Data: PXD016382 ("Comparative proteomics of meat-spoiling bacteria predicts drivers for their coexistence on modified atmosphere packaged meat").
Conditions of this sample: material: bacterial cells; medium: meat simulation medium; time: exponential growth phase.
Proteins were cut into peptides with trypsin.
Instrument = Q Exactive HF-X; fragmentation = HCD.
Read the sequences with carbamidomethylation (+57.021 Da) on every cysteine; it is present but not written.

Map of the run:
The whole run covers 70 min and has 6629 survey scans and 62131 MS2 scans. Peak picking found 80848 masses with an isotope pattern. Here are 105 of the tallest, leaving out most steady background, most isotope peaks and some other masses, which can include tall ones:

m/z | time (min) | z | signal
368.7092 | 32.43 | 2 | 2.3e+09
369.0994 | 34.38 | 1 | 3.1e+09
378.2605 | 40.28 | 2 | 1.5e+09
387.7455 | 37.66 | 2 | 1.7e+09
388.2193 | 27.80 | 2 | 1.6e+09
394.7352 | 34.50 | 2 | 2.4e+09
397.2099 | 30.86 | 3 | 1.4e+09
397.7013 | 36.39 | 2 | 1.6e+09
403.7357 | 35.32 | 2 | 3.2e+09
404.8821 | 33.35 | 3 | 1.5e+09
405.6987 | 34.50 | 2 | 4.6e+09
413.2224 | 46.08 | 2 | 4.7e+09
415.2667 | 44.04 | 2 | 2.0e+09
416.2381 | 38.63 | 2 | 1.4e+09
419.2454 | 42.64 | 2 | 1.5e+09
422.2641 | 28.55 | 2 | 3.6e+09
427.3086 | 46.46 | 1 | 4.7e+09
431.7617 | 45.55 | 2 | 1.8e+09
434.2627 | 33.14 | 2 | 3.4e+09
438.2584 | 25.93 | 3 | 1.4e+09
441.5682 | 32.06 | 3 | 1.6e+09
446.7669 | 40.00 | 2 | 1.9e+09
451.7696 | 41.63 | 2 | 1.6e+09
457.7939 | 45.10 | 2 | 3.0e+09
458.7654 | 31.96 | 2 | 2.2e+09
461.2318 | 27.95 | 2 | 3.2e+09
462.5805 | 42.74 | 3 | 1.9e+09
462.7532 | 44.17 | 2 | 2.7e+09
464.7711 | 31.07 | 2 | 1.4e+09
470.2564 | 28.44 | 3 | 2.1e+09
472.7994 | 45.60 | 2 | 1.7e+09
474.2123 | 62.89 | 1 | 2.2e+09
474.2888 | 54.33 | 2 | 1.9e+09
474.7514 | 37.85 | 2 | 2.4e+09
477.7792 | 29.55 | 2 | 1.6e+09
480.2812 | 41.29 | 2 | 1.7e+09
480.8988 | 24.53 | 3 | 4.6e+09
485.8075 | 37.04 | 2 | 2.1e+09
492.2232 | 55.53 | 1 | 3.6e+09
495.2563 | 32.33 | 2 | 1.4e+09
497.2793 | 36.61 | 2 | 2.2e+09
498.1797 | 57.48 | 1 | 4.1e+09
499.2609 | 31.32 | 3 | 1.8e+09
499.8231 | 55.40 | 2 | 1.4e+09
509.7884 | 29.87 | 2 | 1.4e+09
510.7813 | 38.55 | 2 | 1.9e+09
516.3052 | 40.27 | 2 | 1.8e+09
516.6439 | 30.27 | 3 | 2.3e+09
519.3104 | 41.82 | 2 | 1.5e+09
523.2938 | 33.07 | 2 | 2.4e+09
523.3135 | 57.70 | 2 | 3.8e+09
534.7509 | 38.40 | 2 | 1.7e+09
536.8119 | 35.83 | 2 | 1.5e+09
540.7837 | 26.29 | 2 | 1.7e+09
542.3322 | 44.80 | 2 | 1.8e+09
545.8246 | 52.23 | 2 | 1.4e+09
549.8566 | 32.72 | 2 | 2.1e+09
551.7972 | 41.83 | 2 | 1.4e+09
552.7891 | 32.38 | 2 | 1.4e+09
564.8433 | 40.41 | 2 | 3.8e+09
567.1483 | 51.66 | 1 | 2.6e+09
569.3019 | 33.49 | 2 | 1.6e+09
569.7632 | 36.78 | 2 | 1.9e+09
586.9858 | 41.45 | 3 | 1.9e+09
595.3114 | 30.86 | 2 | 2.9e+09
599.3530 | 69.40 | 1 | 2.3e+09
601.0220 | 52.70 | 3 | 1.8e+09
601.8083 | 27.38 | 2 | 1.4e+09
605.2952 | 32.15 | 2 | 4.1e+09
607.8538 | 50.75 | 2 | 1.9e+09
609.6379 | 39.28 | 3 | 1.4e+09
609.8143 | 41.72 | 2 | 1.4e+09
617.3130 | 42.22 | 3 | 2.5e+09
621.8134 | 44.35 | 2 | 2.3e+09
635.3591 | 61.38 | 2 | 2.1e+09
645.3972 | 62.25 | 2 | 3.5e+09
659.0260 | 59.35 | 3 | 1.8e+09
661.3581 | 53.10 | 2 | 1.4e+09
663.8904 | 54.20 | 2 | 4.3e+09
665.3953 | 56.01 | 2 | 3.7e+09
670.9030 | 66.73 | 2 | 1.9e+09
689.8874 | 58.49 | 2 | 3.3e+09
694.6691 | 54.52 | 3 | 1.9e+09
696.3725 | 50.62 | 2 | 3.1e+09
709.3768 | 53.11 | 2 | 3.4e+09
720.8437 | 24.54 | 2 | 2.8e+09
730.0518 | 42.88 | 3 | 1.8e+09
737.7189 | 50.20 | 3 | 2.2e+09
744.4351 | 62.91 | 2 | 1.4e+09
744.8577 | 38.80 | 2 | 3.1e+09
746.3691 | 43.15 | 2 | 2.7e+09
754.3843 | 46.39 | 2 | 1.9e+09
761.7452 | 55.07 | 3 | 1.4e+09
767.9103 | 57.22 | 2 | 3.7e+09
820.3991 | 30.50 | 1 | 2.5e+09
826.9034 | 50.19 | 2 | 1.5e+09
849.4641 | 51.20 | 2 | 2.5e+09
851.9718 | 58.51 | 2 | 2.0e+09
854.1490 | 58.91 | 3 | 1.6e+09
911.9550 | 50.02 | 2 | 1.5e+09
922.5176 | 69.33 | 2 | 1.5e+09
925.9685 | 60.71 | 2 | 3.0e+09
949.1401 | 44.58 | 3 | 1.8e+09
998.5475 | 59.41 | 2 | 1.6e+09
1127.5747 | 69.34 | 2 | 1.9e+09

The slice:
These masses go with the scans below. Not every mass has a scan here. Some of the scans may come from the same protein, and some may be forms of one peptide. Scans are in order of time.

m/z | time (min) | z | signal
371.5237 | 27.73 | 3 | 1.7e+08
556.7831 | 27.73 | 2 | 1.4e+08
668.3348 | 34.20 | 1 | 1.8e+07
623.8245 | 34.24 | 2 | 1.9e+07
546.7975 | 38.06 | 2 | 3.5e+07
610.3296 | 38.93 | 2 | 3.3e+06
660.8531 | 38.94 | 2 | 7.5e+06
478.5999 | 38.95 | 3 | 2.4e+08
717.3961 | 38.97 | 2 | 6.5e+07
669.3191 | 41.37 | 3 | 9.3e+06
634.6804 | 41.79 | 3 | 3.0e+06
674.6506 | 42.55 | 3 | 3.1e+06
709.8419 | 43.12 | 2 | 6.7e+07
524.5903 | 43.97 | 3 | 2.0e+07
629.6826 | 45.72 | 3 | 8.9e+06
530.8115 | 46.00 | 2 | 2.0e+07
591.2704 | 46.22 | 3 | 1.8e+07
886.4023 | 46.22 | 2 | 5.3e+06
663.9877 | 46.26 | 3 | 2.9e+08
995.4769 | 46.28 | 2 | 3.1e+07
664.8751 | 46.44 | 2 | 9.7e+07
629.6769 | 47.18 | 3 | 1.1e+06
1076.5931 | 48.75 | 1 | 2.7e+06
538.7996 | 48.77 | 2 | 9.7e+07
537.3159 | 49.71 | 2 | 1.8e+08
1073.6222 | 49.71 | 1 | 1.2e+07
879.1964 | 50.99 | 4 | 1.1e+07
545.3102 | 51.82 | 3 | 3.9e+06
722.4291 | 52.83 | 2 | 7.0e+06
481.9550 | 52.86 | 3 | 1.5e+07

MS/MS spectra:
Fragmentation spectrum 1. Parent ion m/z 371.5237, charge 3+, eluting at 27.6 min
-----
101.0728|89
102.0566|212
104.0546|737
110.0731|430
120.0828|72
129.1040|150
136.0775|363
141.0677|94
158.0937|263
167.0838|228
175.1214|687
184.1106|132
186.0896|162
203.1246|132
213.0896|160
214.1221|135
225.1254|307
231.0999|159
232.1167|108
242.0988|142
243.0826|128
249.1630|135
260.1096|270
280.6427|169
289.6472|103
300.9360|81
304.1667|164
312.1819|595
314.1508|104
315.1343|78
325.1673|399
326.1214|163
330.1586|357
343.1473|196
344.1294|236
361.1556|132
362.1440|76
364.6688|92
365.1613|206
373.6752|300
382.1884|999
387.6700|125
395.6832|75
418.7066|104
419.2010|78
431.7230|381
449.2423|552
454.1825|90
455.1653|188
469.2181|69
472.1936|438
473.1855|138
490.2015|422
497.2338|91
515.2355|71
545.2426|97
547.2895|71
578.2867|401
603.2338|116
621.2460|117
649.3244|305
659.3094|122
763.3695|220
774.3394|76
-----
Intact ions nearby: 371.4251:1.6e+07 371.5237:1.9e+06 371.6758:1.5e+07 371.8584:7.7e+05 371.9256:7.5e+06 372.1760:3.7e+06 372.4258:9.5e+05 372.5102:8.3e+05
What it could be:
1. YISAMKDER - 95%
Source protein: 6-phosphogluconate dehydrogenase, decarboxylating (gndA, A0AAW9K7Q2)
Peak assignments: immonium M = 104.0546; immonium Y = 136.0775; y1-17 = 158.0937; y1 = 175.1214; a2 = 249.1630; y2 = 304.1667; y7^2+ = 418.7066; y4 = 547.2895

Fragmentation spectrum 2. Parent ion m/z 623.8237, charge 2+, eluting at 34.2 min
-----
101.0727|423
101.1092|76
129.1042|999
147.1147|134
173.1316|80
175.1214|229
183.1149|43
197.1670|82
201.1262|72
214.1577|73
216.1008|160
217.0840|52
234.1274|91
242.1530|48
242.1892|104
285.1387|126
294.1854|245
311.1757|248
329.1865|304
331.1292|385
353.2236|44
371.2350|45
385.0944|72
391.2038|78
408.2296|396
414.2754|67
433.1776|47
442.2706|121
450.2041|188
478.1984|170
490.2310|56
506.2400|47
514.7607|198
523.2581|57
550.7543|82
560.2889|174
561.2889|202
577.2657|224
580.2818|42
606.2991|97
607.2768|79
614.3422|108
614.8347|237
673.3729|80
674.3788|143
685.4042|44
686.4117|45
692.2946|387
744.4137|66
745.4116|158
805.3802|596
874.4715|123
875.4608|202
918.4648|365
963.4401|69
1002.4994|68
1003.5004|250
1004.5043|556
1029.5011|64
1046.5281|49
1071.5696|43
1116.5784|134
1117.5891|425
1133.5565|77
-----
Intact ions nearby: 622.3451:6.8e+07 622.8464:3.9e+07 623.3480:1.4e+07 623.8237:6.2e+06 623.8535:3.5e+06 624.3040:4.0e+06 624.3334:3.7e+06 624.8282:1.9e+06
What it could be:
1. LSQIIDSNNDK - 99%
Source protein: Transcription elongation factor GreA (greA, A0AAW9KAW1)
Peak assignments: immonium Q = 101.0727; immonium K = 101.1092; y1-18 = 129.1042; y1 = 147.1147; a2 = 173.1316; b2-18 = 183.1149; b2 = 201.1262; b3-18 = 311.1757; b3 = 329.1865; a4 = 414.2754; b4 = 442.2706; y4 = 490.2310; y9-18^2+ = 514.7607; y5 = 577.2657; y6 = 692.2946; y7 = 805.3802; y8 = 918.4648; y9-17 = 1029.5011; y9 = 1046.5281; y10 = 1133.5565
Probable second peptide in the scan: KLEEALGVNDR (2+, m/z 622.35): y1 = 175.1214; b2 = 242.1892; b3 = 371.2350; y5 = 560.2889; y6 = 673.3729; y7 = 744.4137; y9 = 1002.4994

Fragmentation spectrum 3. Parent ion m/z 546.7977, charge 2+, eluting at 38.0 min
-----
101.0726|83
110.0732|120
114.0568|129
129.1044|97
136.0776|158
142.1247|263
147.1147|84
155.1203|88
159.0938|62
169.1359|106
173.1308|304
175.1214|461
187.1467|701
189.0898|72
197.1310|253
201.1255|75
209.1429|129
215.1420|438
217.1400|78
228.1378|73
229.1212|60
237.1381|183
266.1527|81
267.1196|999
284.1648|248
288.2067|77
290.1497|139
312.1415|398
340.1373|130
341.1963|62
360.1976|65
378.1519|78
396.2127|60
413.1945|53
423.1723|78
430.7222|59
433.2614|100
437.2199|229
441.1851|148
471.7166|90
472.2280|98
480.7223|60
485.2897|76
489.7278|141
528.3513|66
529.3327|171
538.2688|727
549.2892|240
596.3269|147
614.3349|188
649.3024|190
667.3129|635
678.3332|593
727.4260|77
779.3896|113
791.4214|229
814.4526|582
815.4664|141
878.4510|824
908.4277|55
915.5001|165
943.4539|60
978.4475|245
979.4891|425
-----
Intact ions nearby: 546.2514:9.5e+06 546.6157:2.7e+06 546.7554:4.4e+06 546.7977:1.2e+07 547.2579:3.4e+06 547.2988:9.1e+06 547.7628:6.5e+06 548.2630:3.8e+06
What it could be:
1. ITSIENM[Oxidation]IR - 99%
Source protein: Transcription elongation factor GreA (greA, A0AAW9KAW1)
Peak assignments: y1 = 175.1214; a2 = 187.1467; b2-18 = 197.1310; b2 = 215.1420; b3-18 = 284.1648; y2 = 288.2067; y6^2+ = 396.2127; y7-18^2+ = 430.7222; y4-64 = 485.2897; y4 = 549.2892; y5-64 = 614.3349; y5 = 678.3332; y6 = 791.4214; y7-64 = 814.4526; y7 = 878.4510; y8-64 = 915.5001

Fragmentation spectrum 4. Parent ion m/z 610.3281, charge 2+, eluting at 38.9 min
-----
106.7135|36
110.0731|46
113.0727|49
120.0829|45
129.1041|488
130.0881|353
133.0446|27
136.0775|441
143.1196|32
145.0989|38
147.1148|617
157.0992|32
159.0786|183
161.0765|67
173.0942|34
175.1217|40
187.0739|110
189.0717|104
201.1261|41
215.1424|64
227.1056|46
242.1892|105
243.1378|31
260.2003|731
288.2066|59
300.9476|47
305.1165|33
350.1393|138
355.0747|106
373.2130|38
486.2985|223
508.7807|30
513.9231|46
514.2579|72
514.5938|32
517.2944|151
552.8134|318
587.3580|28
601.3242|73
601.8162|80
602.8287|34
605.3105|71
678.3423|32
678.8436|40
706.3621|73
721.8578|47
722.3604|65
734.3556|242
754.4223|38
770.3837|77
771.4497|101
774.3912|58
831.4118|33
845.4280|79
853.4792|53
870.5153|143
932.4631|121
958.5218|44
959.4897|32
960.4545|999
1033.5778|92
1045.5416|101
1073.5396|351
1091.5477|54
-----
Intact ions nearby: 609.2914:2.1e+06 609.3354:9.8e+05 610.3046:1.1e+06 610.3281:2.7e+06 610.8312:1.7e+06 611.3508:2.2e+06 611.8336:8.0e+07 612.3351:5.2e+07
What it could be:
1. DAYVREPELK - 99%
Source protein: 6-phosphogluconate dehydrogenase, decarboxylating (gndA, A0AAW9K7Q2)
Peak assignments: y1-18 = 129.1041; y1-17 = 130.0881; immonium Y = 136.0775; y1 = 147.1148; a2 = 159.0786; b2 = 187.0739; internal-EL-28 = 215.1424; internal-EP = 227.1056; y2-18 = 242.1892; internal-EL = 243.1378; y2 = 260.2003; b3 = 350.1393; y4 = 486.2985; y8-17^2+ = 508.7807; y8^2+ = 517.2944; y9^2+ = 552.8134; precursor-18^2+ = 601.3242; precursor-17^2+ = 601.8162; b5 = 605.3105; a6 = 706.3621; b6 = 734.3556; y6-17 = 754.4223; y6 = 771.4497; b7 = 831.4118; y7 = 870.5153; a8 = 932.4631; b8 = 960.4545; y8 = 1033.5778; a9 = 1045.5416; b9 = 1073.5396

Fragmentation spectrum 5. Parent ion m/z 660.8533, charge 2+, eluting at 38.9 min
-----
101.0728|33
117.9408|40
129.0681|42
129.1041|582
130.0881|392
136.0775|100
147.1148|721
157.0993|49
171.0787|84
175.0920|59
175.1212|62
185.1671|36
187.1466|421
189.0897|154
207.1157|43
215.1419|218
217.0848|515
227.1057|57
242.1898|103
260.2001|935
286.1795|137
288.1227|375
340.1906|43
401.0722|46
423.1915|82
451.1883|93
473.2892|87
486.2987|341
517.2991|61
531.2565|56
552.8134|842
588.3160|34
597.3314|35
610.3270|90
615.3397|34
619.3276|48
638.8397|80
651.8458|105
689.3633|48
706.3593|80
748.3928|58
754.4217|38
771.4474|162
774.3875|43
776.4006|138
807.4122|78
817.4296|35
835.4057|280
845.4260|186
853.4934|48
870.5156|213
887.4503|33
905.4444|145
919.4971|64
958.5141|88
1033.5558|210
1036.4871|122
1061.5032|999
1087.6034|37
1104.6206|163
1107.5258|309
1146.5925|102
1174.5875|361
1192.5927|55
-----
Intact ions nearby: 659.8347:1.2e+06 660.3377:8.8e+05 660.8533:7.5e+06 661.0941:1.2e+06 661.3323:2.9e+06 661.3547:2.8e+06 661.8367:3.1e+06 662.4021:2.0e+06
Against scan 4, the neutral mass is about 101.05 Da heavier. The two peak together, so the shorter may have broken off the longer in the ion source. Recurring here: that scan's y1, y2, y4, y6, y7, y8^2+ and y9^2+. Shifted by that mass: scan 4's b2 to 288.1227 (b3 here), b3 to 451.1883 (b4 here), b5 to 706.3593 (b6 here), b6 to 835.4057 (b7 here), b8 to 1061.5032 (b9 here).
What it could be:
1. TDAYVREPELK - 99%
Source protein: 6-phosphogluconate dehydrogenase, decarboxylating (gndA, A0AAW9K7Q2)
Peak assignments: y1-18 = 129.1041; y1-17 = 130.0881; immonium Y = 136.0775; y1 = 147.1148; a2 = 189.0897; b2 = 217.0848; internal-EP = 227.1057; y2-18 = 242.1898; y2 = 260.2001; b3 = 288.1227; internal-PEL = 340.1906; a4 = 423.1915; b4 = 451.1883; y4 = 486.2987; y8^2+ = 517.2991; b9^2+ = 531.2565; y9^2+ = 552.8134; y5-18 = 597.3314; y10^2+ = 610.3270; y5 = 615.3397; precursor-18^2+ = 651.8458; b6 = 706.3593; y6-17 = 754.4217; y6 = 771.4474; a7 = 807.4122; b7 = 835.4057; y7-17 = 853.4934; y7 = 870.5156; b9 = 1061.5032; y9 = 1104.6206; a10 = 1146.5925; b10 = 1174.5875

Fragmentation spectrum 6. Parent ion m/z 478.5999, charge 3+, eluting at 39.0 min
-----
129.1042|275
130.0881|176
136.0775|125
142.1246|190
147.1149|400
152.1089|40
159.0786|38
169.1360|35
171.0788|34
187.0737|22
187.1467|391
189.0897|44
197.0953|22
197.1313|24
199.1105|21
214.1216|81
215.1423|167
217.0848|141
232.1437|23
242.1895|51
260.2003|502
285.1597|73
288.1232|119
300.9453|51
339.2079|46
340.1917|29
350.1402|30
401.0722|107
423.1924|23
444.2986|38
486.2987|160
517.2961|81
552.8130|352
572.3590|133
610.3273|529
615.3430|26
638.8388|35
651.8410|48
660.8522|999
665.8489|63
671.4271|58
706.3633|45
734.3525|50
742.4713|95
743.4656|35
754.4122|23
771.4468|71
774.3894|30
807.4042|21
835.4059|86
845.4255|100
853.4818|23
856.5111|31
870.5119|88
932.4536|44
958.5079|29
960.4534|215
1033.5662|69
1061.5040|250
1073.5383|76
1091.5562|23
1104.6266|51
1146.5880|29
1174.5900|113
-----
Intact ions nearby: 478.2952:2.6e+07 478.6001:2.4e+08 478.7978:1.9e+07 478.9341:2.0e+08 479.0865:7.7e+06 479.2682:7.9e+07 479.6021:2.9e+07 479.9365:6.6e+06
Compared with scan 5, the neutral mass is about 113.09 Da heavier. The two peak together, so the shorter may have broken off the longer in the ion source. Recurring here: that scan's y4, y5, y6, y7, y8^2+, y9, y9^2+ and y10^2+. Moved by the same mass: scan 5's b9 to 1174.5900 (b10 here).
What it could be:
1. ITDAYVREPELK - 99%
Source protein: 6-phosphogluconate dehydrogenase, decarboxylating (gndA, A0AAW9K7Q2)
Peak assignments: y1-18 = 129.1042; y1-17 = 130.0881; immonium Y = 136.0775; y1 = 147.1149; internal-DA-28 = 159.0786; internal-DA = 187.0737; a2 = 187.1467; internal-TD-28 = 189.0897; b2-18 = 197.1313; b2 = 215.1423; internal-TD = 217.0848; y2-18 = 242.1895; y2 = 260.2003; internal-TDA = 288.1232; internal-PEL = 340.1917; internal-DAY = 350.1402; y4 = 486.2987; y8^2+ = 517.2961; y9^2+ = 552.8130; y10^2+ = 610.3273; y5 = 615.3430; y11-18^2+ = 651.8410; y11^2+ = 660.8522; y6-17 = 754.4122; y6 = 771.4468; y7-17 = 853.4818; y7 = 870.5119; y9 = 1104.6266; a10 = 1146.5880; b10 = 1174.5900

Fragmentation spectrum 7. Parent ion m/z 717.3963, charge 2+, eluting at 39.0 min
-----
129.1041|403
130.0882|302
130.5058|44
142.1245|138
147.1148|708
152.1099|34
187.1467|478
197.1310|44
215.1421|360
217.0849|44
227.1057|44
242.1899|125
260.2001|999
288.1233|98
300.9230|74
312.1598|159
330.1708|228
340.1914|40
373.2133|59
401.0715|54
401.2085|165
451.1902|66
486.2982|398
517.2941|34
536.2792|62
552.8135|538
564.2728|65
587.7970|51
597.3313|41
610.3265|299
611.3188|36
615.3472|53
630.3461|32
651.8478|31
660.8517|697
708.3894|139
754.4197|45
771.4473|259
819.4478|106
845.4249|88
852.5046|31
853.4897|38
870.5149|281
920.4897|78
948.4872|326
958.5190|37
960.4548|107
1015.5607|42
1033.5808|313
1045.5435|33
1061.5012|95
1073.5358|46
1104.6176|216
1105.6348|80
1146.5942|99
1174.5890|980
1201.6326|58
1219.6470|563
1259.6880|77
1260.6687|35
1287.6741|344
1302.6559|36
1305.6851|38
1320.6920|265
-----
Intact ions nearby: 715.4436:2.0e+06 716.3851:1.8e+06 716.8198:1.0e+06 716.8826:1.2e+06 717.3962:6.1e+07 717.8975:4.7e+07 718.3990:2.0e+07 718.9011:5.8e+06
Same neutral mass as scan 6, at another charge and at about the same time. Shared peaks include that scan's y5, y6, y7, y8^2+, y9, y9^2+, y10^2+ and y11^2+.
What it could be:
1. ITDAYVREPELK - 99%
Source protein: 6-phosphogluconate dehydrogenase, decarboxylating (gndA, A0AAW9K7Q2)
Peak assignments: y1-18 = 129.1041; y1-17 = 130.0882; y1 = 147.1148; a2 = 187.1467; b2-18 = 197.1310; b2 = 215.1421; internal-TD = 217.0849; internal-EP = 227.1057; y2-18 = 242.1899; y2 = 260.2001; internal-TDA = 288.1233; b3-18 = 312.1598; b3 = 330.1708; internal-PEL = 340.1914; a4 = 373.2133; b4 = 401.2085; internal-TDAY = 451.1902; y4 = 486.2982; y8^2+ = 517.2941; a5 = 536.2792; y9^2+ = 552.8135; b5 = 564.2728; b10^2+ = 587.7970; y5-18 = 597.3313; y10^2+ = 610.3265; y5 = 615.3472; y11-18^2+ = 651.8478; y11^2+ = 660.8517; precursor-18^2+ = 708.3894; y6-17 = 754.4197; y6 = 771.4473; b7 = 819.4478; y7-18 = 852.5046; y7-17 = 853.4897; y7 = 870.5149; a8 = 920.4897; b8 = 948.4872; y8-18 = 1015.5607; y8 = 1033.5808; b9 = 1045.5435; y9 = 1104.6176; a10 = 1146.5942; b10 = 1174.5890; y10-18 = 1201.6326; y10 = 1219.6470; b11 = 1287.6741; y11 = 1320.6920

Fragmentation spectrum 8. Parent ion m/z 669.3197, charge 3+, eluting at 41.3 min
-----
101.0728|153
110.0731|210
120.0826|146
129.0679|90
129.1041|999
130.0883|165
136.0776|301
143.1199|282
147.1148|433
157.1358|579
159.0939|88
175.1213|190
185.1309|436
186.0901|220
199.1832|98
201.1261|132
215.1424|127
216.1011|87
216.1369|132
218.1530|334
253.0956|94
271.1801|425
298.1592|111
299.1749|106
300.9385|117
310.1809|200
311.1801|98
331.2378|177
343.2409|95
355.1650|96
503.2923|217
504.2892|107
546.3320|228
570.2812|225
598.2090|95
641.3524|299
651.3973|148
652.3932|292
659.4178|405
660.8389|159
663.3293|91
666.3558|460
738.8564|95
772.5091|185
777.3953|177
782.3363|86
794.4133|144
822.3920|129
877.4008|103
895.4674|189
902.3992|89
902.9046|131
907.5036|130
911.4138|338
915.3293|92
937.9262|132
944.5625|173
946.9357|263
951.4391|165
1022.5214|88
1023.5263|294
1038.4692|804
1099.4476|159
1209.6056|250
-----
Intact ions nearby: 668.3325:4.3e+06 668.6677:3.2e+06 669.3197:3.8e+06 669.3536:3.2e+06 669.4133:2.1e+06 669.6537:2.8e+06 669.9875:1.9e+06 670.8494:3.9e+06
What it could be:
1. IASEEHDW[Oxidation]DLQYGDIAK - 75%
2. anything else - 25%
Source protein: 6-phosphogluconate dehydrogenase, decarboxylating (gndA, A0AAW9K7Q2), if the peptide is right
Peak assignments: immonium Q = 101.0728; immonium H = 110.0731; y1-18 = 129.1041; y1-17 = 130.0883; immonium Y = 136.0776; y1 = 147.1148; a2 = 157.1358; immonium W = 159.0939; b2 = 185.1309; y2-17 = 201.1261; y2 = 218.1530; y3 = 331.2378; y5 = 503.2923; y6 = 666.3558; y12^2+ = 738.8564; y7-17 = 777.3953; b7 = 782.3363; y7 = 794.4133; y15-18^2+ = 902.3992; y15-17^2+ = 902.9046; y8 = 907.5036; y15^2+ = 911.4138; y16-18^2+ = 937.9262; y16^2+ = 946.9357; y9 = 1022.5214; b9 = 1099.4476

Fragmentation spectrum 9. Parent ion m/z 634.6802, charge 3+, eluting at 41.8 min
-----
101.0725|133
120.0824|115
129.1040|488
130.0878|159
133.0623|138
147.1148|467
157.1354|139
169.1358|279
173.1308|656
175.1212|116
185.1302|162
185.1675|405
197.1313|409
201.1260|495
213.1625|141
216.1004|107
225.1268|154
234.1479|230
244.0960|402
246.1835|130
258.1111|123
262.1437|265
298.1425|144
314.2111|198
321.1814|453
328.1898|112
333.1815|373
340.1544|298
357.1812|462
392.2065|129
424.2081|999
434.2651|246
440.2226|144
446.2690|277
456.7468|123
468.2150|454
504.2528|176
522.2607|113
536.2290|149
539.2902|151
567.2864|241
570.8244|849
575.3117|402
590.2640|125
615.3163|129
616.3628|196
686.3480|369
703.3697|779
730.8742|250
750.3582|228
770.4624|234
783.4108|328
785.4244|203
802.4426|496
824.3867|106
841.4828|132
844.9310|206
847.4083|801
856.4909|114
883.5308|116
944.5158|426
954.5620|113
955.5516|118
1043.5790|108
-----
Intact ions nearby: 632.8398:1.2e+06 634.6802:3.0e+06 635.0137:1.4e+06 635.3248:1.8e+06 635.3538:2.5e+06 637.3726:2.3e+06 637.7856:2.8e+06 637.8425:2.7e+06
What it could be:
1. SINDKVLIATPGGNM[Oxidation]EVK - 90%
Source protein: Transcription elongation factor GreA (greA, A0AAW9KAW1)
Peak assignments: y1-18 = 129.1040; y1-17 = 130.0878; y1 = 147.1148; a2 = 173.1308; b2 = 201.1260; y2 = 246.1835; b3-17 = 298.1425; y8-64^2+ = 392.2065; y8^2+ = 424.2081; y4-18 = 504.2528; y4 = 522.2607; y7 = 750.3582; b7 = 770.4624; y8-64 = 783.4108; y15-18^2+ = 785.4244; y8 = 847.4083; b8 = 883.5308; b9 = 954.5620

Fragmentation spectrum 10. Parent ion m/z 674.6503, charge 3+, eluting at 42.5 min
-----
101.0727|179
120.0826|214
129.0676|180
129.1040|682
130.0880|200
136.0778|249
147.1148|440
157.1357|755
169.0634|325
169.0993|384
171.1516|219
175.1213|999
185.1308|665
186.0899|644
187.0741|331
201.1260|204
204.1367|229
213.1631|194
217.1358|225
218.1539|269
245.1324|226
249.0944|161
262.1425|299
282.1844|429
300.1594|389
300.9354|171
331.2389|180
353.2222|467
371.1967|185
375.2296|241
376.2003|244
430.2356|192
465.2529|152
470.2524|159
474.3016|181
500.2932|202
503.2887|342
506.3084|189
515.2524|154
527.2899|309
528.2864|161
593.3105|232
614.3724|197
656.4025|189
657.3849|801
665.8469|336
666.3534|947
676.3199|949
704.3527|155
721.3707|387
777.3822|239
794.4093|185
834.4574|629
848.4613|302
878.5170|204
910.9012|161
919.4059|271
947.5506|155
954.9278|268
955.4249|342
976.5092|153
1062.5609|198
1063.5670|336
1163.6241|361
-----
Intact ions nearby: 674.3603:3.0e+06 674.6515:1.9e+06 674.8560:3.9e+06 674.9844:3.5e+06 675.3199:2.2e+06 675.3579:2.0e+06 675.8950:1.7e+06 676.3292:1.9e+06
What it could be:
1. IASEEHDW[Dioxidation]DLQYGDIAK - 75%
2. anything else - 25%
Source protein: 6-phosphogluconate dehydrogenase, decarboxylating (gndA, A0AAW9K7Q2), if the peptide is right
Peak assignments: immonium Q = 101.0727; y1-18 = 129.1040; y1-17 = 130.0880; immonium Y = 136.0778; y1 = 147.1148; a2 = 157.1357; b2 = 185.1308; y2-17 = 201.1260; y2 = 218.1539; internal-DIA = 300.1594; y3 = 331.2389; y5 = 503.2887; y6 = 666.3534; y7-17 = 777.3822; y7 = 794.4093; y15-17^2+ = 910.9012; y15^2+ = 919.4059; y16^2+ = 954.9278; y16^2+ 13C = 955.4249

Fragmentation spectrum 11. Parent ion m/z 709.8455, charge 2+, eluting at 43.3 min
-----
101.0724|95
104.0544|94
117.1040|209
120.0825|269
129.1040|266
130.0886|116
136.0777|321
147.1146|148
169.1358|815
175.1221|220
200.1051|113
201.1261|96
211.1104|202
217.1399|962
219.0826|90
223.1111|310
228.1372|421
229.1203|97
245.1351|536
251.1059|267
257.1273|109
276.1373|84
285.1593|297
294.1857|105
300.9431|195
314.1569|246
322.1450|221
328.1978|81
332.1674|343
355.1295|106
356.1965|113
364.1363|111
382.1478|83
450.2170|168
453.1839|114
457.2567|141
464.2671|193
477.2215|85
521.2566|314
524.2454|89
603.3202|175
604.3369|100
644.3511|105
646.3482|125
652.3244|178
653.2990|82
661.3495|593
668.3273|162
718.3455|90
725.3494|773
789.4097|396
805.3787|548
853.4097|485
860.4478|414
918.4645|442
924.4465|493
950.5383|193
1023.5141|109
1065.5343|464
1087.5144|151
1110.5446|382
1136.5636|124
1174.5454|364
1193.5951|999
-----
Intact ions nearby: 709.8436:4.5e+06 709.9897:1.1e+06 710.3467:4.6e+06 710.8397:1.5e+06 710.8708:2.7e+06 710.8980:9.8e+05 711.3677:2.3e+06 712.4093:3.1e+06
What it could be:
1. IMSYAQGFAQM[Oxidation]R - 45%
2. LMSYAQGFAQM[Oxidation]R - 45%
The sequence fits with Ile and with Leu.
Source protein: 6-phosphogluconate dehydrogenase, decarboxylating (gndA, A0AAW9K7Q2)
Peak assignments (first sequence): immonium Q = 101.0724; immonium M = 104.0544; immonium F = 120.0825; immonium Y = 136.0777; y1 = 175.1221; a2 = 217.1399; b2 = 245.1351; internal-AQG = 257.1273; internal-GFA = 276.1373; b3-18 = 314.1569; internal-SYA = 322.1450; b3 = 332.1674; internal-MSY-18 = 364.1363; internal-MSY = 382.1478; y3 = 450.2170; internal-MSYA = 453.1839; y4-64 = 457.2567; b4-18 = 477.2215; y4 = 521.2566; y11^2+ = 653.2990; y6-64 = 661.3495; y5 = 668.3273; y6 = 725.3494; y7-64 = 789.4097; y7 = 853.4097; y8-64 = 860.4478; y8 = 924.4465; y9-64 = 1023.5141; y9 = 1087.5144; y10-64 = 1110.5446; y10 = 1174.5454

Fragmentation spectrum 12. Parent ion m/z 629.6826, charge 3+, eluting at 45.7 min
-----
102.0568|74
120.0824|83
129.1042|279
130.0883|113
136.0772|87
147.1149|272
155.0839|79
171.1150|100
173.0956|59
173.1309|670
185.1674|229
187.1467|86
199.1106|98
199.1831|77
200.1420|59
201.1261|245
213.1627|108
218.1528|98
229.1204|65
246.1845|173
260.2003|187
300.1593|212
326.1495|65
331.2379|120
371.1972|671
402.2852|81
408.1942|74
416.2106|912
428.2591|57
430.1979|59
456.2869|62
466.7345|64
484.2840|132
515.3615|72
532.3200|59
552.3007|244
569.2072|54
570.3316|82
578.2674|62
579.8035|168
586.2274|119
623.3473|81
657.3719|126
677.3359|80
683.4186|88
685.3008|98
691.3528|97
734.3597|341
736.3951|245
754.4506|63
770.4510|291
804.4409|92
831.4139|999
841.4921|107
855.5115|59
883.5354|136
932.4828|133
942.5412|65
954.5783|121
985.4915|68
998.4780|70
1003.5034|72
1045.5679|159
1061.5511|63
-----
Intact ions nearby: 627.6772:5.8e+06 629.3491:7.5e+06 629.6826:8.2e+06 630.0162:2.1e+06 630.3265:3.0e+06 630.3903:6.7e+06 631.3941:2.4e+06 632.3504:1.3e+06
What it could be:
1. SINDKVLIATPGGNMEVK at M+1 - 99%
Source protein: Transcription elongation factor GreA (greA, A0AAW9KAW1)
Peak assignments: immonium E = 102.0568; y1-18 = 129.1042; y1-17 = 130.0883; y1 = 147.1149; internal-PG = 155.0839; internal-TP-28 = 171.1150; internal-AT = 173.0956; a2 = 173.1309; internal-VL-28 = 185.1674; internal-TP = 199.1106; b2 = 201.1261; internal-VL = 213.1627; internal-EV = 229.1204; y2 = 246.1845; internal-PGGN = 326.1495; y8^2+ = 416.2106; b4 = 430.1979; internal-DKVL = 456.2869; y9^2+ = 466.7345; precursor-18^3+ = 623.3473; b6 = 657.3719; y6 = 677.3359; y7 = 734.3597; b7 = 770.4510; y8 = 831.4139; b8 = 883.5354; b9 = 954.5783; y10-18 = 985.4915; y10 = 1003.5034

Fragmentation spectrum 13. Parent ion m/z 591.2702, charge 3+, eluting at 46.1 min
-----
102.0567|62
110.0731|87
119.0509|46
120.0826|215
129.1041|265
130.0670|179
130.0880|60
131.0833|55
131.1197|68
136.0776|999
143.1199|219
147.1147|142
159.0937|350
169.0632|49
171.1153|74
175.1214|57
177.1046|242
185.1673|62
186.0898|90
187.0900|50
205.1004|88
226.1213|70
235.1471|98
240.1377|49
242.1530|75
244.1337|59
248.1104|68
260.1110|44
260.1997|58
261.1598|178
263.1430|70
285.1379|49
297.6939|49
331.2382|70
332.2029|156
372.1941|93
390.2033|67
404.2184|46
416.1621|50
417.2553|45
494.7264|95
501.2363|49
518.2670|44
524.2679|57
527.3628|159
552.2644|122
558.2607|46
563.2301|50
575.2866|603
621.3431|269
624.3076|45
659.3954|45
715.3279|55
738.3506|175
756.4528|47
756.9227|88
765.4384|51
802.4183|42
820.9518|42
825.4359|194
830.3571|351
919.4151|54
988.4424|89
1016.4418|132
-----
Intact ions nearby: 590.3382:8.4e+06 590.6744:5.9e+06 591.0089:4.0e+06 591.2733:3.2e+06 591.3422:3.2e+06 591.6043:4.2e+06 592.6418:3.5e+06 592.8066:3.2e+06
What it could be:
1. EGVFHYDWYGQENK - 90%
Source protein: 6-phosphogluconate dehydrogenase, decarboxylating (gndA, A0AAW9K7Q2)
Peak assignments: a1 = 102.0567; immonium H = 110.0731; immonium F = 120.0826; y1-18 = 129.1041; y1-17 = 130.0880; y2^2+ = 131.0833; immonium Y = 136.0776; y1 = 147.1147; immonium W = 159.0937; b2-18 = 169.0632; internal-GQ = 186.0898; y3-17^2+ = 187.0900; y2-17 = 244.1337; y2 = 261.1598; internal-FH = 285.1379; y3-18 = 372.1941; y3 = 390.2033; internal-HYD = 416.1621; y4-17 = 501.2363; y4 = 518.2670; b5-18 = 552.2644; y5-17 = 558.2607; internal-FHYD = 563.2301; y5 = 575.2866; b6-18 = 715.3279; y6 = 738.3506; b7-18 = 830.3571; b8-18 = 1016.4418

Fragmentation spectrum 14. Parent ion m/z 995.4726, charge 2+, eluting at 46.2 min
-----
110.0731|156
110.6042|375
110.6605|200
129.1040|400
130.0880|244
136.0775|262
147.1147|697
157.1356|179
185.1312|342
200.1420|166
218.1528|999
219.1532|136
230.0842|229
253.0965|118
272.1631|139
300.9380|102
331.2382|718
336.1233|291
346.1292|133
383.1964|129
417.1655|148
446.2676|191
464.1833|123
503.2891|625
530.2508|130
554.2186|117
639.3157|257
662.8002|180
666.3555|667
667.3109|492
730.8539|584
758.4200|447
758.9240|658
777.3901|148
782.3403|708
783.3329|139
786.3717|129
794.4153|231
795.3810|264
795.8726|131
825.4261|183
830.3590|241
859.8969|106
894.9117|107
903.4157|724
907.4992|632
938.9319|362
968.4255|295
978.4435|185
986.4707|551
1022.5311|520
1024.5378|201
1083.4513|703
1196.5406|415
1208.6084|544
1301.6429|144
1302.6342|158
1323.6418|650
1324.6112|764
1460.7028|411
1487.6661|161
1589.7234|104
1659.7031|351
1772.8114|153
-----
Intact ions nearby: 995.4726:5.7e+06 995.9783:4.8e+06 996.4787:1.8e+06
What it could be:
1. IASEEHDWDLQYGDIAK - 99%
Source protein: 6-phosphogluconate dehydrogenase, decarboxylating (gndA, A0AAW9K7Q2)
Peak assignments: immonium H = 110.0731; y1-18 = 129.1040; y1-17 = 130.0880; immonium Y = 136.0775; y1 = 147.1147; a2 = 157.1356; b2 = 185.1312; y2-18 = 200.1420; y2 = 218.1528; internal-HD = 253.0965; b3 = 272.1631; y3 = 331.2382; internal-YGD = 336.1233; internal-SEE = 346.1292; b4-18 = 383.1964; internal-ASEE = 417.1655; y4 = 446.2676; internal-QYGD = 464.1833; y5 = 503.2891; b5 = 530.2508; a6 = 639.3157; b11^2+ = 662.8002; y6 = 666.3555; b6 = 667.3109; y12^2+ = 730.8539; y7-17 = 777.3901; b7 = 782.3403; y13-18^2+ = 786.3717; y7 = 794.4153; y13^2+ = 795.3810; b14^2+ = 830.3590; y14^2+ = 859.8969; y15-17^2+ = 894.9117; y15^2+ = 903.4157; y8 = 907.4992; y16^2+ = 938.9319; b8 = 968.4255; precursor-18^2+ = 986.4707; y9 = 1022.5311; b9 = 1083.4513; b10 = 1196.5406; y10 = 1208.6084; y11 = 1323.6418; b11 = 1324.6112; y12 = 1460.7028; b12 = 1487.6661; b14 = 1659.7031; b15 = 1772.8114

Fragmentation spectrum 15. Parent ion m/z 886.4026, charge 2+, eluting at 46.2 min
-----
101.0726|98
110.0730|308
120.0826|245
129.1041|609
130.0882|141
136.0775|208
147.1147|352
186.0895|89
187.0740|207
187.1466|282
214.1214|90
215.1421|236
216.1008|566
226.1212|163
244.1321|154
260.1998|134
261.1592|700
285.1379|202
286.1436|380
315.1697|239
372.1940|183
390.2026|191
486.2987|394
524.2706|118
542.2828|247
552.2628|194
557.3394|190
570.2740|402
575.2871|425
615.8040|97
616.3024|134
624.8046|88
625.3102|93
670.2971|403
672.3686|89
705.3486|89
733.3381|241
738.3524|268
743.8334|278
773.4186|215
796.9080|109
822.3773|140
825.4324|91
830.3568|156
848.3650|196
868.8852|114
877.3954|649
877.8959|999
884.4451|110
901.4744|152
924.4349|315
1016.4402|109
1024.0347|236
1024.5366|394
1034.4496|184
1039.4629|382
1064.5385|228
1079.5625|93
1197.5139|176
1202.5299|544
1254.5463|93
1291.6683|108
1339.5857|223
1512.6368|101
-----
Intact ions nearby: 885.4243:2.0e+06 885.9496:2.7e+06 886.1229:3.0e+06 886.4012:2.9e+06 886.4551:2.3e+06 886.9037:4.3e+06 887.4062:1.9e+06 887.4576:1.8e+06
The same neutral mass as scan 13, at another charge and at about the same time. The peaks in common include scan 13's y1, y2, y3, y5 and y6.
What it could be:
1. EGVFHYDWYGQENK - 99%
Source protein: 6-phosphogluconate dehydrogenase, decarboxylating (gndA, A0AAW9K7Q2)
Peak assignments: immonium Q = 101.0726; immonium H = 110.0730; immonium F = 120.0826; y1-18 = 129.1041; y1-17 = 130.0882; immonium Y = 136.0775; y1 = 147.1147; internal-GQ = 186.0895; b2 = 187.0740; y2-17 = 244.1321; y2 = 261.1592; internal-FH = 285.1379; b3 = 286.1436; y3-18 = 372.1940; y3 = 390.2026; a5 = 542.2828; b5-18 = 552.2628; b5 = 570.2740; y5 = 575.2871; y10^2+ = 670.2971; a6 = 705.3486; b6 = 733.3381; y6 = 738.3524; y11^2+ = 743.8334; b7-18 = 830.3568; b7 = 848.3650; precursor-18^2+ = 877.3954; precursor-17^2+ = 877.8959; y7 = 924.4349; b8-18 = 1016.4402; b8 = 1034.4496; y8 = 1039.4629; b9 = 1197.5139; y9 = 1202.5299; b10 = 1254.5463; y10 = 1339.5857

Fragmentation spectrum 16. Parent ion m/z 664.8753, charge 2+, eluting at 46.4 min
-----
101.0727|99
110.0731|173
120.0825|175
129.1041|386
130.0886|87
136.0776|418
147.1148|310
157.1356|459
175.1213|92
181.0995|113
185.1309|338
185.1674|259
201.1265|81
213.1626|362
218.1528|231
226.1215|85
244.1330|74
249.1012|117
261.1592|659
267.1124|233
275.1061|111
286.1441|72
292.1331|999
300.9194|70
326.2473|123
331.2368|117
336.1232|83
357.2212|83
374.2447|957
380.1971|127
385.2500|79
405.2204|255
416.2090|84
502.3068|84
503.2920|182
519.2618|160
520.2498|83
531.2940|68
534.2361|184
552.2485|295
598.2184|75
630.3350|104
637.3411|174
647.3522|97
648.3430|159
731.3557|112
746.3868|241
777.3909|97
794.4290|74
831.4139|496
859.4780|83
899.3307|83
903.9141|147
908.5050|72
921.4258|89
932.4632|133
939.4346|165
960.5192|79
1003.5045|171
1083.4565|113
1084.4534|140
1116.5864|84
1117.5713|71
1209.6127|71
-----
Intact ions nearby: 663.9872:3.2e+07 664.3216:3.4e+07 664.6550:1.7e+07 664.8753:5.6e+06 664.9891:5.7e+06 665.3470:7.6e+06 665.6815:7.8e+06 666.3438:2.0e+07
What it could be:
1. VLIATPGGNMEVK - 90%
Source protein: Transcription elongation factor GreA (greA, A0AAW9KAW1)
Peak assignments: y1-18 = 129.1041; y1-17 = 130.0886; y1 = 147.1148; a2 = 185.1674; b2 = 213.1626; b3 = 326.2473; y3-18 = 357.2212; y8^2+ = 416.2090; y8 = 831.4139; y9 = 932.4632; y10 = 1003.5045; y11 = 1116.5864

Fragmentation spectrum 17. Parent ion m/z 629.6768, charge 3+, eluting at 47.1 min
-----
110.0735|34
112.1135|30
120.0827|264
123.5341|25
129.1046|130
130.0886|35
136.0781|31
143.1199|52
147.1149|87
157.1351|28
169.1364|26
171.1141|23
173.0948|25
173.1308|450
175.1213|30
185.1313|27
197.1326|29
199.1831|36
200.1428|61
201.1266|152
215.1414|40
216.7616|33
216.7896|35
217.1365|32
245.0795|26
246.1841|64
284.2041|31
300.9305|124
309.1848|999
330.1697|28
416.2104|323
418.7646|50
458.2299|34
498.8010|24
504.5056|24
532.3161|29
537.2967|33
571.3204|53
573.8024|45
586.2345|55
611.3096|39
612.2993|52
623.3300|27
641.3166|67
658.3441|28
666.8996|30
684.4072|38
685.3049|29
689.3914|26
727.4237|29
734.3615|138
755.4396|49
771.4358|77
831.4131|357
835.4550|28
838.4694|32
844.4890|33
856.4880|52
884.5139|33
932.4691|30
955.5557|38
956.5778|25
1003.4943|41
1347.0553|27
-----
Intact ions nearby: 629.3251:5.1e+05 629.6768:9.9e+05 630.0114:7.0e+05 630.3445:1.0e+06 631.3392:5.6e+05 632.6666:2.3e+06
Relative to scan 9, this peptide measures about 15.01 Da lighter. Recurring here: that scan's b2, y1 and y2.
What it could be:
1. SIN[Deamidated]DKVLIATPGGNMEVK - 90%
Source protein: Transcription elongation factor GreA (greA, A0AAW9KAW1)
Peak assignments: y1-18 = 129.1046; y1-17 = 130.0886; y1 = 147.1149; a2 = 173.1308; b2 = 201.1266; y2 = 246.1841; y6-18^2+ = 330.1697; y8^2+ = 416.2104; y9-17^2+ = 458.2299; internal-PGGNME = 586.2345; b6-17 = 641.3166; b6 = 658.3441; y7 = 734.3615; b7 = 771.4358; y8 = 831.4131; b8 = 884.5139; y9 = 932.4691; b9 = 955.5557; y10 = 1003.4943

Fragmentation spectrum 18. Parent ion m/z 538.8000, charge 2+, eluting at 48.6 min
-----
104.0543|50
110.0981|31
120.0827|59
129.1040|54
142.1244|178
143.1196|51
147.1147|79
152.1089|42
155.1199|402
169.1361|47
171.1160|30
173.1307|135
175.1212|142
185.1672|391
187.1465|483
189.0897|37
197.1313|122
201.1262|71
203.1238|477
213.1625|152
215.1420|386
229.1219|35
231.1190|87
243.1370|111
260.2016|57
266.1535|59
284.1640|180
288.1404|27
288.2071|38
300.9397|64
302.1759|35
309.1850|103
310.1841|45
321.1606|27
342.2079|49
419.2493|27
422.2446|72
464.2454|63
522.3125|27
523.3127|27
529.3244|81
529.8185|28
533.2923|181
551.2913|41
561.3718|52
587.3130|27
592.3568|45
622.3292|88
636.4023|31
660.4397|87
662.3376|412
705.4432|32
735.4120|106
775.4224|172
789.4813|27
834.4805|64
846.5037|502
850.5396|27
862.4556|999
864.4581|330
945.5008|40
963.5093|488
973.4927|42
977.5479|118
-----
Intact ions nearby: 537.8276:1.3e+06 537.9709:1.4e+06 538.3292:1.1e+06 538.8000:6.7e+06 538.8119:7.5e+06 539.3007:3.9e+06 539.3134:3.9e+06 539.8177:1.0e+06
Compared with scan 3, the neutral mass is about 16.00 Da lighter. Recurring here: that scan's b2, y1 and y2. Moved by the same mass: scan 3's y4 to 533.2923, y5 to 662.3376, y6 to 775.4224, y7 to 862.4556.
What it could be:
1. ITSIENMIR - 99%
Source protein: Transcription elongation factor GreA (greA, A0AAW9KAW1)
Peak assignments: immonium M = 104.0543; internal-SI-28 = 173.1307; y1 = 175.1212; a2 = 187.1465; internal-TS = 189.0897; b2-18 = 197.1313; internal-SI = 201.1262; b2 = 215.1420; internal-IE = 243.1370; b3-18 = 284.1640; y2 = 288.2071; b3 = 302.1759; y3 = 419.2493; y4 = 533.2923; y5 = 662.3376; y6 = 775.4224; y7 = 862.4556; y8-18 = 945.5008; y8 = 963.5093

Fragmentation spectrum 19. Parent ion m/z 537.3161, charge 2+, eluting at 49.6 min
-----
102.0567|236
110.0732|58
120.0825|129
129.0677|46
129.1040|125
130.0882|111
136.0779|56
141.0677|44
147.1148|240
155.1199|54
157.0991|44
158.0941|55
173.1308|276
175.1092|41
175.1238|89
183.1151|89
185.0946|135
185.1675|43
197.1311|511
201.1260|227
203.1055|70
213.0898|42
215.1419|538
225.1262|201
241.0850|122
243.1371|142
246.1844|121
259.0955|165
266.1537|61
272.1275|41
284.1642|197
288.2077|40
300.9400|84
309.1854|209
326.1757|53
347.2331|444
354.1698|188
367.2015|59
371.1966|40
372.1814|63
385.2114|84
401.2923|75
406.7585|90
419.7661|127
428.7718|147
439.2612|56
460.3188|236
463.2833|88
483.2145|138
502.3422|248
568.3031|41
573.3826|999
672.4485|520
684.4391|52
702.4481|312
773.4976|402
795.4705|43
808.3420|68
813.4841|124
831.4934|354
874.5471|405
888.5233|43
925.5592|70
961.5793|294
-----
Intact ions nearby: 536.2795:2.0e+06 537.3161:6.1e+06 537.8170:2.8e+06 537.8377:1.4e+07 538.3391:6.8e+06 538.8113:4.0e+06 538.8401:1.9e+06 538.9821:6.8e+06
What it could be:
1. ELEELITVK - 99%
Source protein: Transcription elongation factor GreA (greA, A0AAW9KAW1)
Peak assignments: a1 = 102.0567; y1-18 = 129.1040; y1-17 = 130.0882; y1 = 147.1148; a2 = 215.1419; b2-18 = 225.1262; b2 = 243.1371; y2 = 246.1844; y3 = 347.2331; b3-18 = 354.1698; b3 = 372.1814; y4 = 460.3188; b4-18 = 483.2145; y6-18 = 684.4391; y6 = 702.4481; y7-18 = 813.4841; y7 = 831.4934
Probable second peptide in the scan: LSTTVATILR (2+, m/z 537.84): b2 = 201.1260; y2 = 288.2077; y3 = 401.2923; y4 = 502.3422; y5 = 573.3826; y6 = 672.4485; y7 = 773.4976; y8 = 874.5471; y9 = 961.5793

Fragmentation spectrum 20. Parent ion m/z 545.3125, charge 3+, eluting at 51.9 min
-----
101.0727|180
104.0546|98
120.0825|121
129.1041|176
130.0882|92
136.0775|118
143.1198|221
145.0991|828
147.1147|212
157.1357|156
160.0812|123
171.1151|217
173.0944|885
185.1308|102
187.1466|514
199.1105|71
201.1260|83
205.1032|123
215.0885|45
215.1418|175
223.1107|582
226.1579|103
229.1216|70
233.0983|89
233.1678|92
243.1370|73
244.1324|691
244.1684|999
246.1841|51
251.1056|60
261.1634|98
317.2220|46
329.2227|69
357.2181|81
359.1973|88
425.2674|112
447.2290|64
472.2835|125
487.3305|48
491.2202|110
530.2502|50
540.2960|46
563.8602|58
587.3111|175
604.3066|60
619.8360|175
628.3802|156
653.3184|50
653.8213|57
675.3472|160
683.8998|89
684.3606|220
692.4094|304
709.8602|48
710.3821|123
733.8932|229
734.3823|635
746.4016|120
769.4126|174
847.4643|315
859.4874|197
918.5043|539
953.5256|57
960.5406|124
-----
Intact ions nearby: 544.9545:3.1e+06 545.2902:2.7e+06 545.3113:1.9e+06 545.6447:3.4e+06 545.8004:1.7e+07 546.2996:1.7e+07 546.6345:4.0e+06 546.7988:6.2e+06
What it could be:
1. SYQEAVRDVVGIAVK - 85%
2. anything else - 15%
Source protein: 6-phosphogluconate dehydrogenase, decarboxylating (gndA, A0AAW9K7Q2)
Peak assignments: immonium Q = 101.0727; y1-18 = 129.1041; y1-17 = 130.0882; immonium Y = 136.0775; y1 = 147.1147; a2 = 223.1107; y5^2+ = 244.1684; y2 = 246.1841; b2 = 251.1056; y3 = 317.2220; y5 = 487.3305; y11^2+ = 563.8602; y12^2+ = 628.3802; y13-17^2+ = 683.8998; y13^2+ = 692.4094
Probable second peptide in the scan: TAALFDIDPK (2+, m/z 545.80): b2 = 173.0944; b3 = 244.1324; b4 = 357.2181; y3 = 359.1973; y4 = 472.2835; y5 = 587.3111; y6 = 734.3823; y7 = 847.4643; y8 = 918.5043

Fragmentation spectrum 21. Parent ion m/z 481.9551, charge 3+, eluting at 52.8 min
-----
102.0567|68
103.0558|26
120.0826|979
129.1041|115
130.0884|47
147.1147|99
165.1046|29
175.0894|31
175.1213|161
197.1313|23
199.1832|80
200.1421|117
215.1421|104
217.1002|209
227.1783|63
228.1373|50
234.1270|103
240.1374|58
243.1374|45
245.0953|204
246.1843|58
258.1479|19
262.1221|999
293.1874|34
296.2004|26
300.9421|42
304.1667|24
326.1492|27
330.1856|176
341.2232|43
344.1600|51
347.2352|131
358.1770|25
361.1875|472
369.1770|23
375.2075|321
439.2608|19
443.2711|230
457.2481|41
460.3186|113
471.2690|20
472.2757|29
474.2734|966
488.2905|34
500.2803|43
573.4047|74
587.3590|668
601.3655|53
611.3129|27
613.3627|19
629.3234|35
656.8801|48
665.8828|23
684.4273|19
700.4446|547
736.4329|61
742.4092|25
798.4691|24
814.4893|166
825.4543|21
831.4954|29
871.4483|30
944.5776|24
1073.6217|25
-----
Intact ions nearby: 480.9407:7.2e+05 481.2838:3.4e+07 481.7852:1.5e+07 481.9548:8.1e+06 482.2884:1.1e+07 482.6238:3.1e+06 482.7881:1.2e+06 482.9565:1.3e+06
Compared with scan 19, the neutral mass is about 370.23 Da heavier. Shared peaks include that scan's y1, y2, y3, y4 and y7. Moved by the same mass: scan 19's b2 to 613.3627 (b5 here), b3 to 742.4092 (b6 here).
What it could be:
1. LEKELEELITVK - 90%
Source protein: Transcription elongation factor GreA (greA, A0AAW9KAW1)
Peak assignments: immonium E = 102.0567; y1-18 = 129.1041; y1-17 = 130.0884; y1 = 147.1147; a2 = 215.1421; b2 = 243.1374; y2 = 246.1843; y3 = 347.2352; y4 = 460.3186; b4 = 500.2803; y5 = 573.4047; y10^2+ = 601.3655; b5 = 613.3627; y11-18^2+ = 656.8801; y11^2+ = 665.8828; b6 = 742.4092; y7 = 831.4954; b7 = 871.4483; y8 = 944.5776; y9 = 1073.6217
Probable second peptide in the scan: FNLLIGER (2+, m/z 481.28): y1 = 175.1213; b2 = 262.1221; y2 = 304.1667; y3 = 361.1875; b3 = 375.2075; y4 = 474.2734; b4 = 488.2905; y5 = 587.3590; y6 = 700.4446; y7 = 814.4893

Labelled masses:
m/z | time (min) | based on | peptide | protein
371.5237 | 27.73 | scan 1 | YISAMKDER | gndA
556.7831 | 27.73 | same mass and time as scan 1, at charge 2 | YISAMKDER | gndA
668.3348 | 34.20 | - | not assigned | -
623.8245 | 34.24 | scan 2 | LSQIIDSNNDK | greA
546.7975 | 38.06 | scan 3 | ITSIENM[Oxidation]IR | greA
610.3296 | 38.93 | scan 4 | DAYVREPELK | gndA
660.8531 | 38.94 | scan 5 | TDAYVREPELK | gndA
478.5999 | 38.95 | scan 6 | ITDAYVREPELK | gndA
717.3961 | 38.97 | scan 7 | ITDAYVREPELK | gndA
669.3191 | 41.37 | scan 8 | IASEEHDW[Oxidation]DLQYGDIAK (uncertain) | gndA, if the peptide is right
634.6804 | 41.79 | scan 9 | SINDKVLIATPGGNM[Oxidation]EVK | greA
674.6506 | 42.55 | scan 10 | IASEEHDW[Dioxidation]DLQYGDIAK (uncertain) | gndA, if the peptide is right
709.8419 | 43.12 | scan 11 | IMSYAQGFAQM[Oxidation]R (I or L uncertain) | gndA
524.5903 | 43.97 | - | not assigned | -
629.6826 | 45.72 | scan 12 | SINDKVLIATPGGNMEVK at M+1 | greA
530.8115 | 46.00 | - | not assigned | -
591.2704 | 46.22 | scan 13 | EGVFHYDWYGQENK | gndA
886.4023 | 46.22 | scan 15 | EGVFHYDWYGQENK | gndA
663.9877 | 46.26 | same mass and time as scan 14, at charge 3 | IASEEHDWDLQYGDIAK | gndA
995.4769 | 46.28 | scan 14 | IASEEHDWDLQYGDIAK | gndA
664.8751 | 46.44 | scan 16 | VLIATPGGNMEVK | greA
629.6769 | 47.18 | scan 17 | SIN[Deamidated]DKVLIATPGGNMEVK | greA
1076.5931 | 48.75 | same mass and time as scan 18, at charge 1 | ITSIENMIR | greA
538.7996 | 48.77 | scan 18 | ITSIENMIR | greA
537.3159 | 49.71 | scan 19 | ELEELITVK | greA
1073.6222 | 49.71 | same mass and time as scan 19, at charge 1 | ELEELITVK | greA
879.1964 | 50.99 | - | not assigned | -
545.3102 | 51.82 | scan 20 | SYQEAVRDVVGIAVK | gndA
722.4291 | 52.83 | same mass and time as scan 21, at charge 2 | LEKELEELITVK | greA
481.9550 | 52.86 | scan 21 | LEKELEELITVK | greA

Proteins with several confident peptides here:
- Scans 1, 4, 5, 6, 7, 11, 13, 14, 15 and 20: 8 peptides of 6-phosphogluconate dehydrogenase, decarboxylating (gndA, A0AAW9K7Q2). These scans cover residues 290-298, 333-361, 377-388, 402-416 and 462-475 of its 475 residues. Scans 8 and 10 may belong here too.
- Scans 2, 3, 9, 12, 16, 17, 18, 19 and 21: 6 peptides of Transcription elongation factor GreA (greA, A0AAW9KAW1). These scans cover residues 16-27, 64-83 and 134-151 of its 156 residues.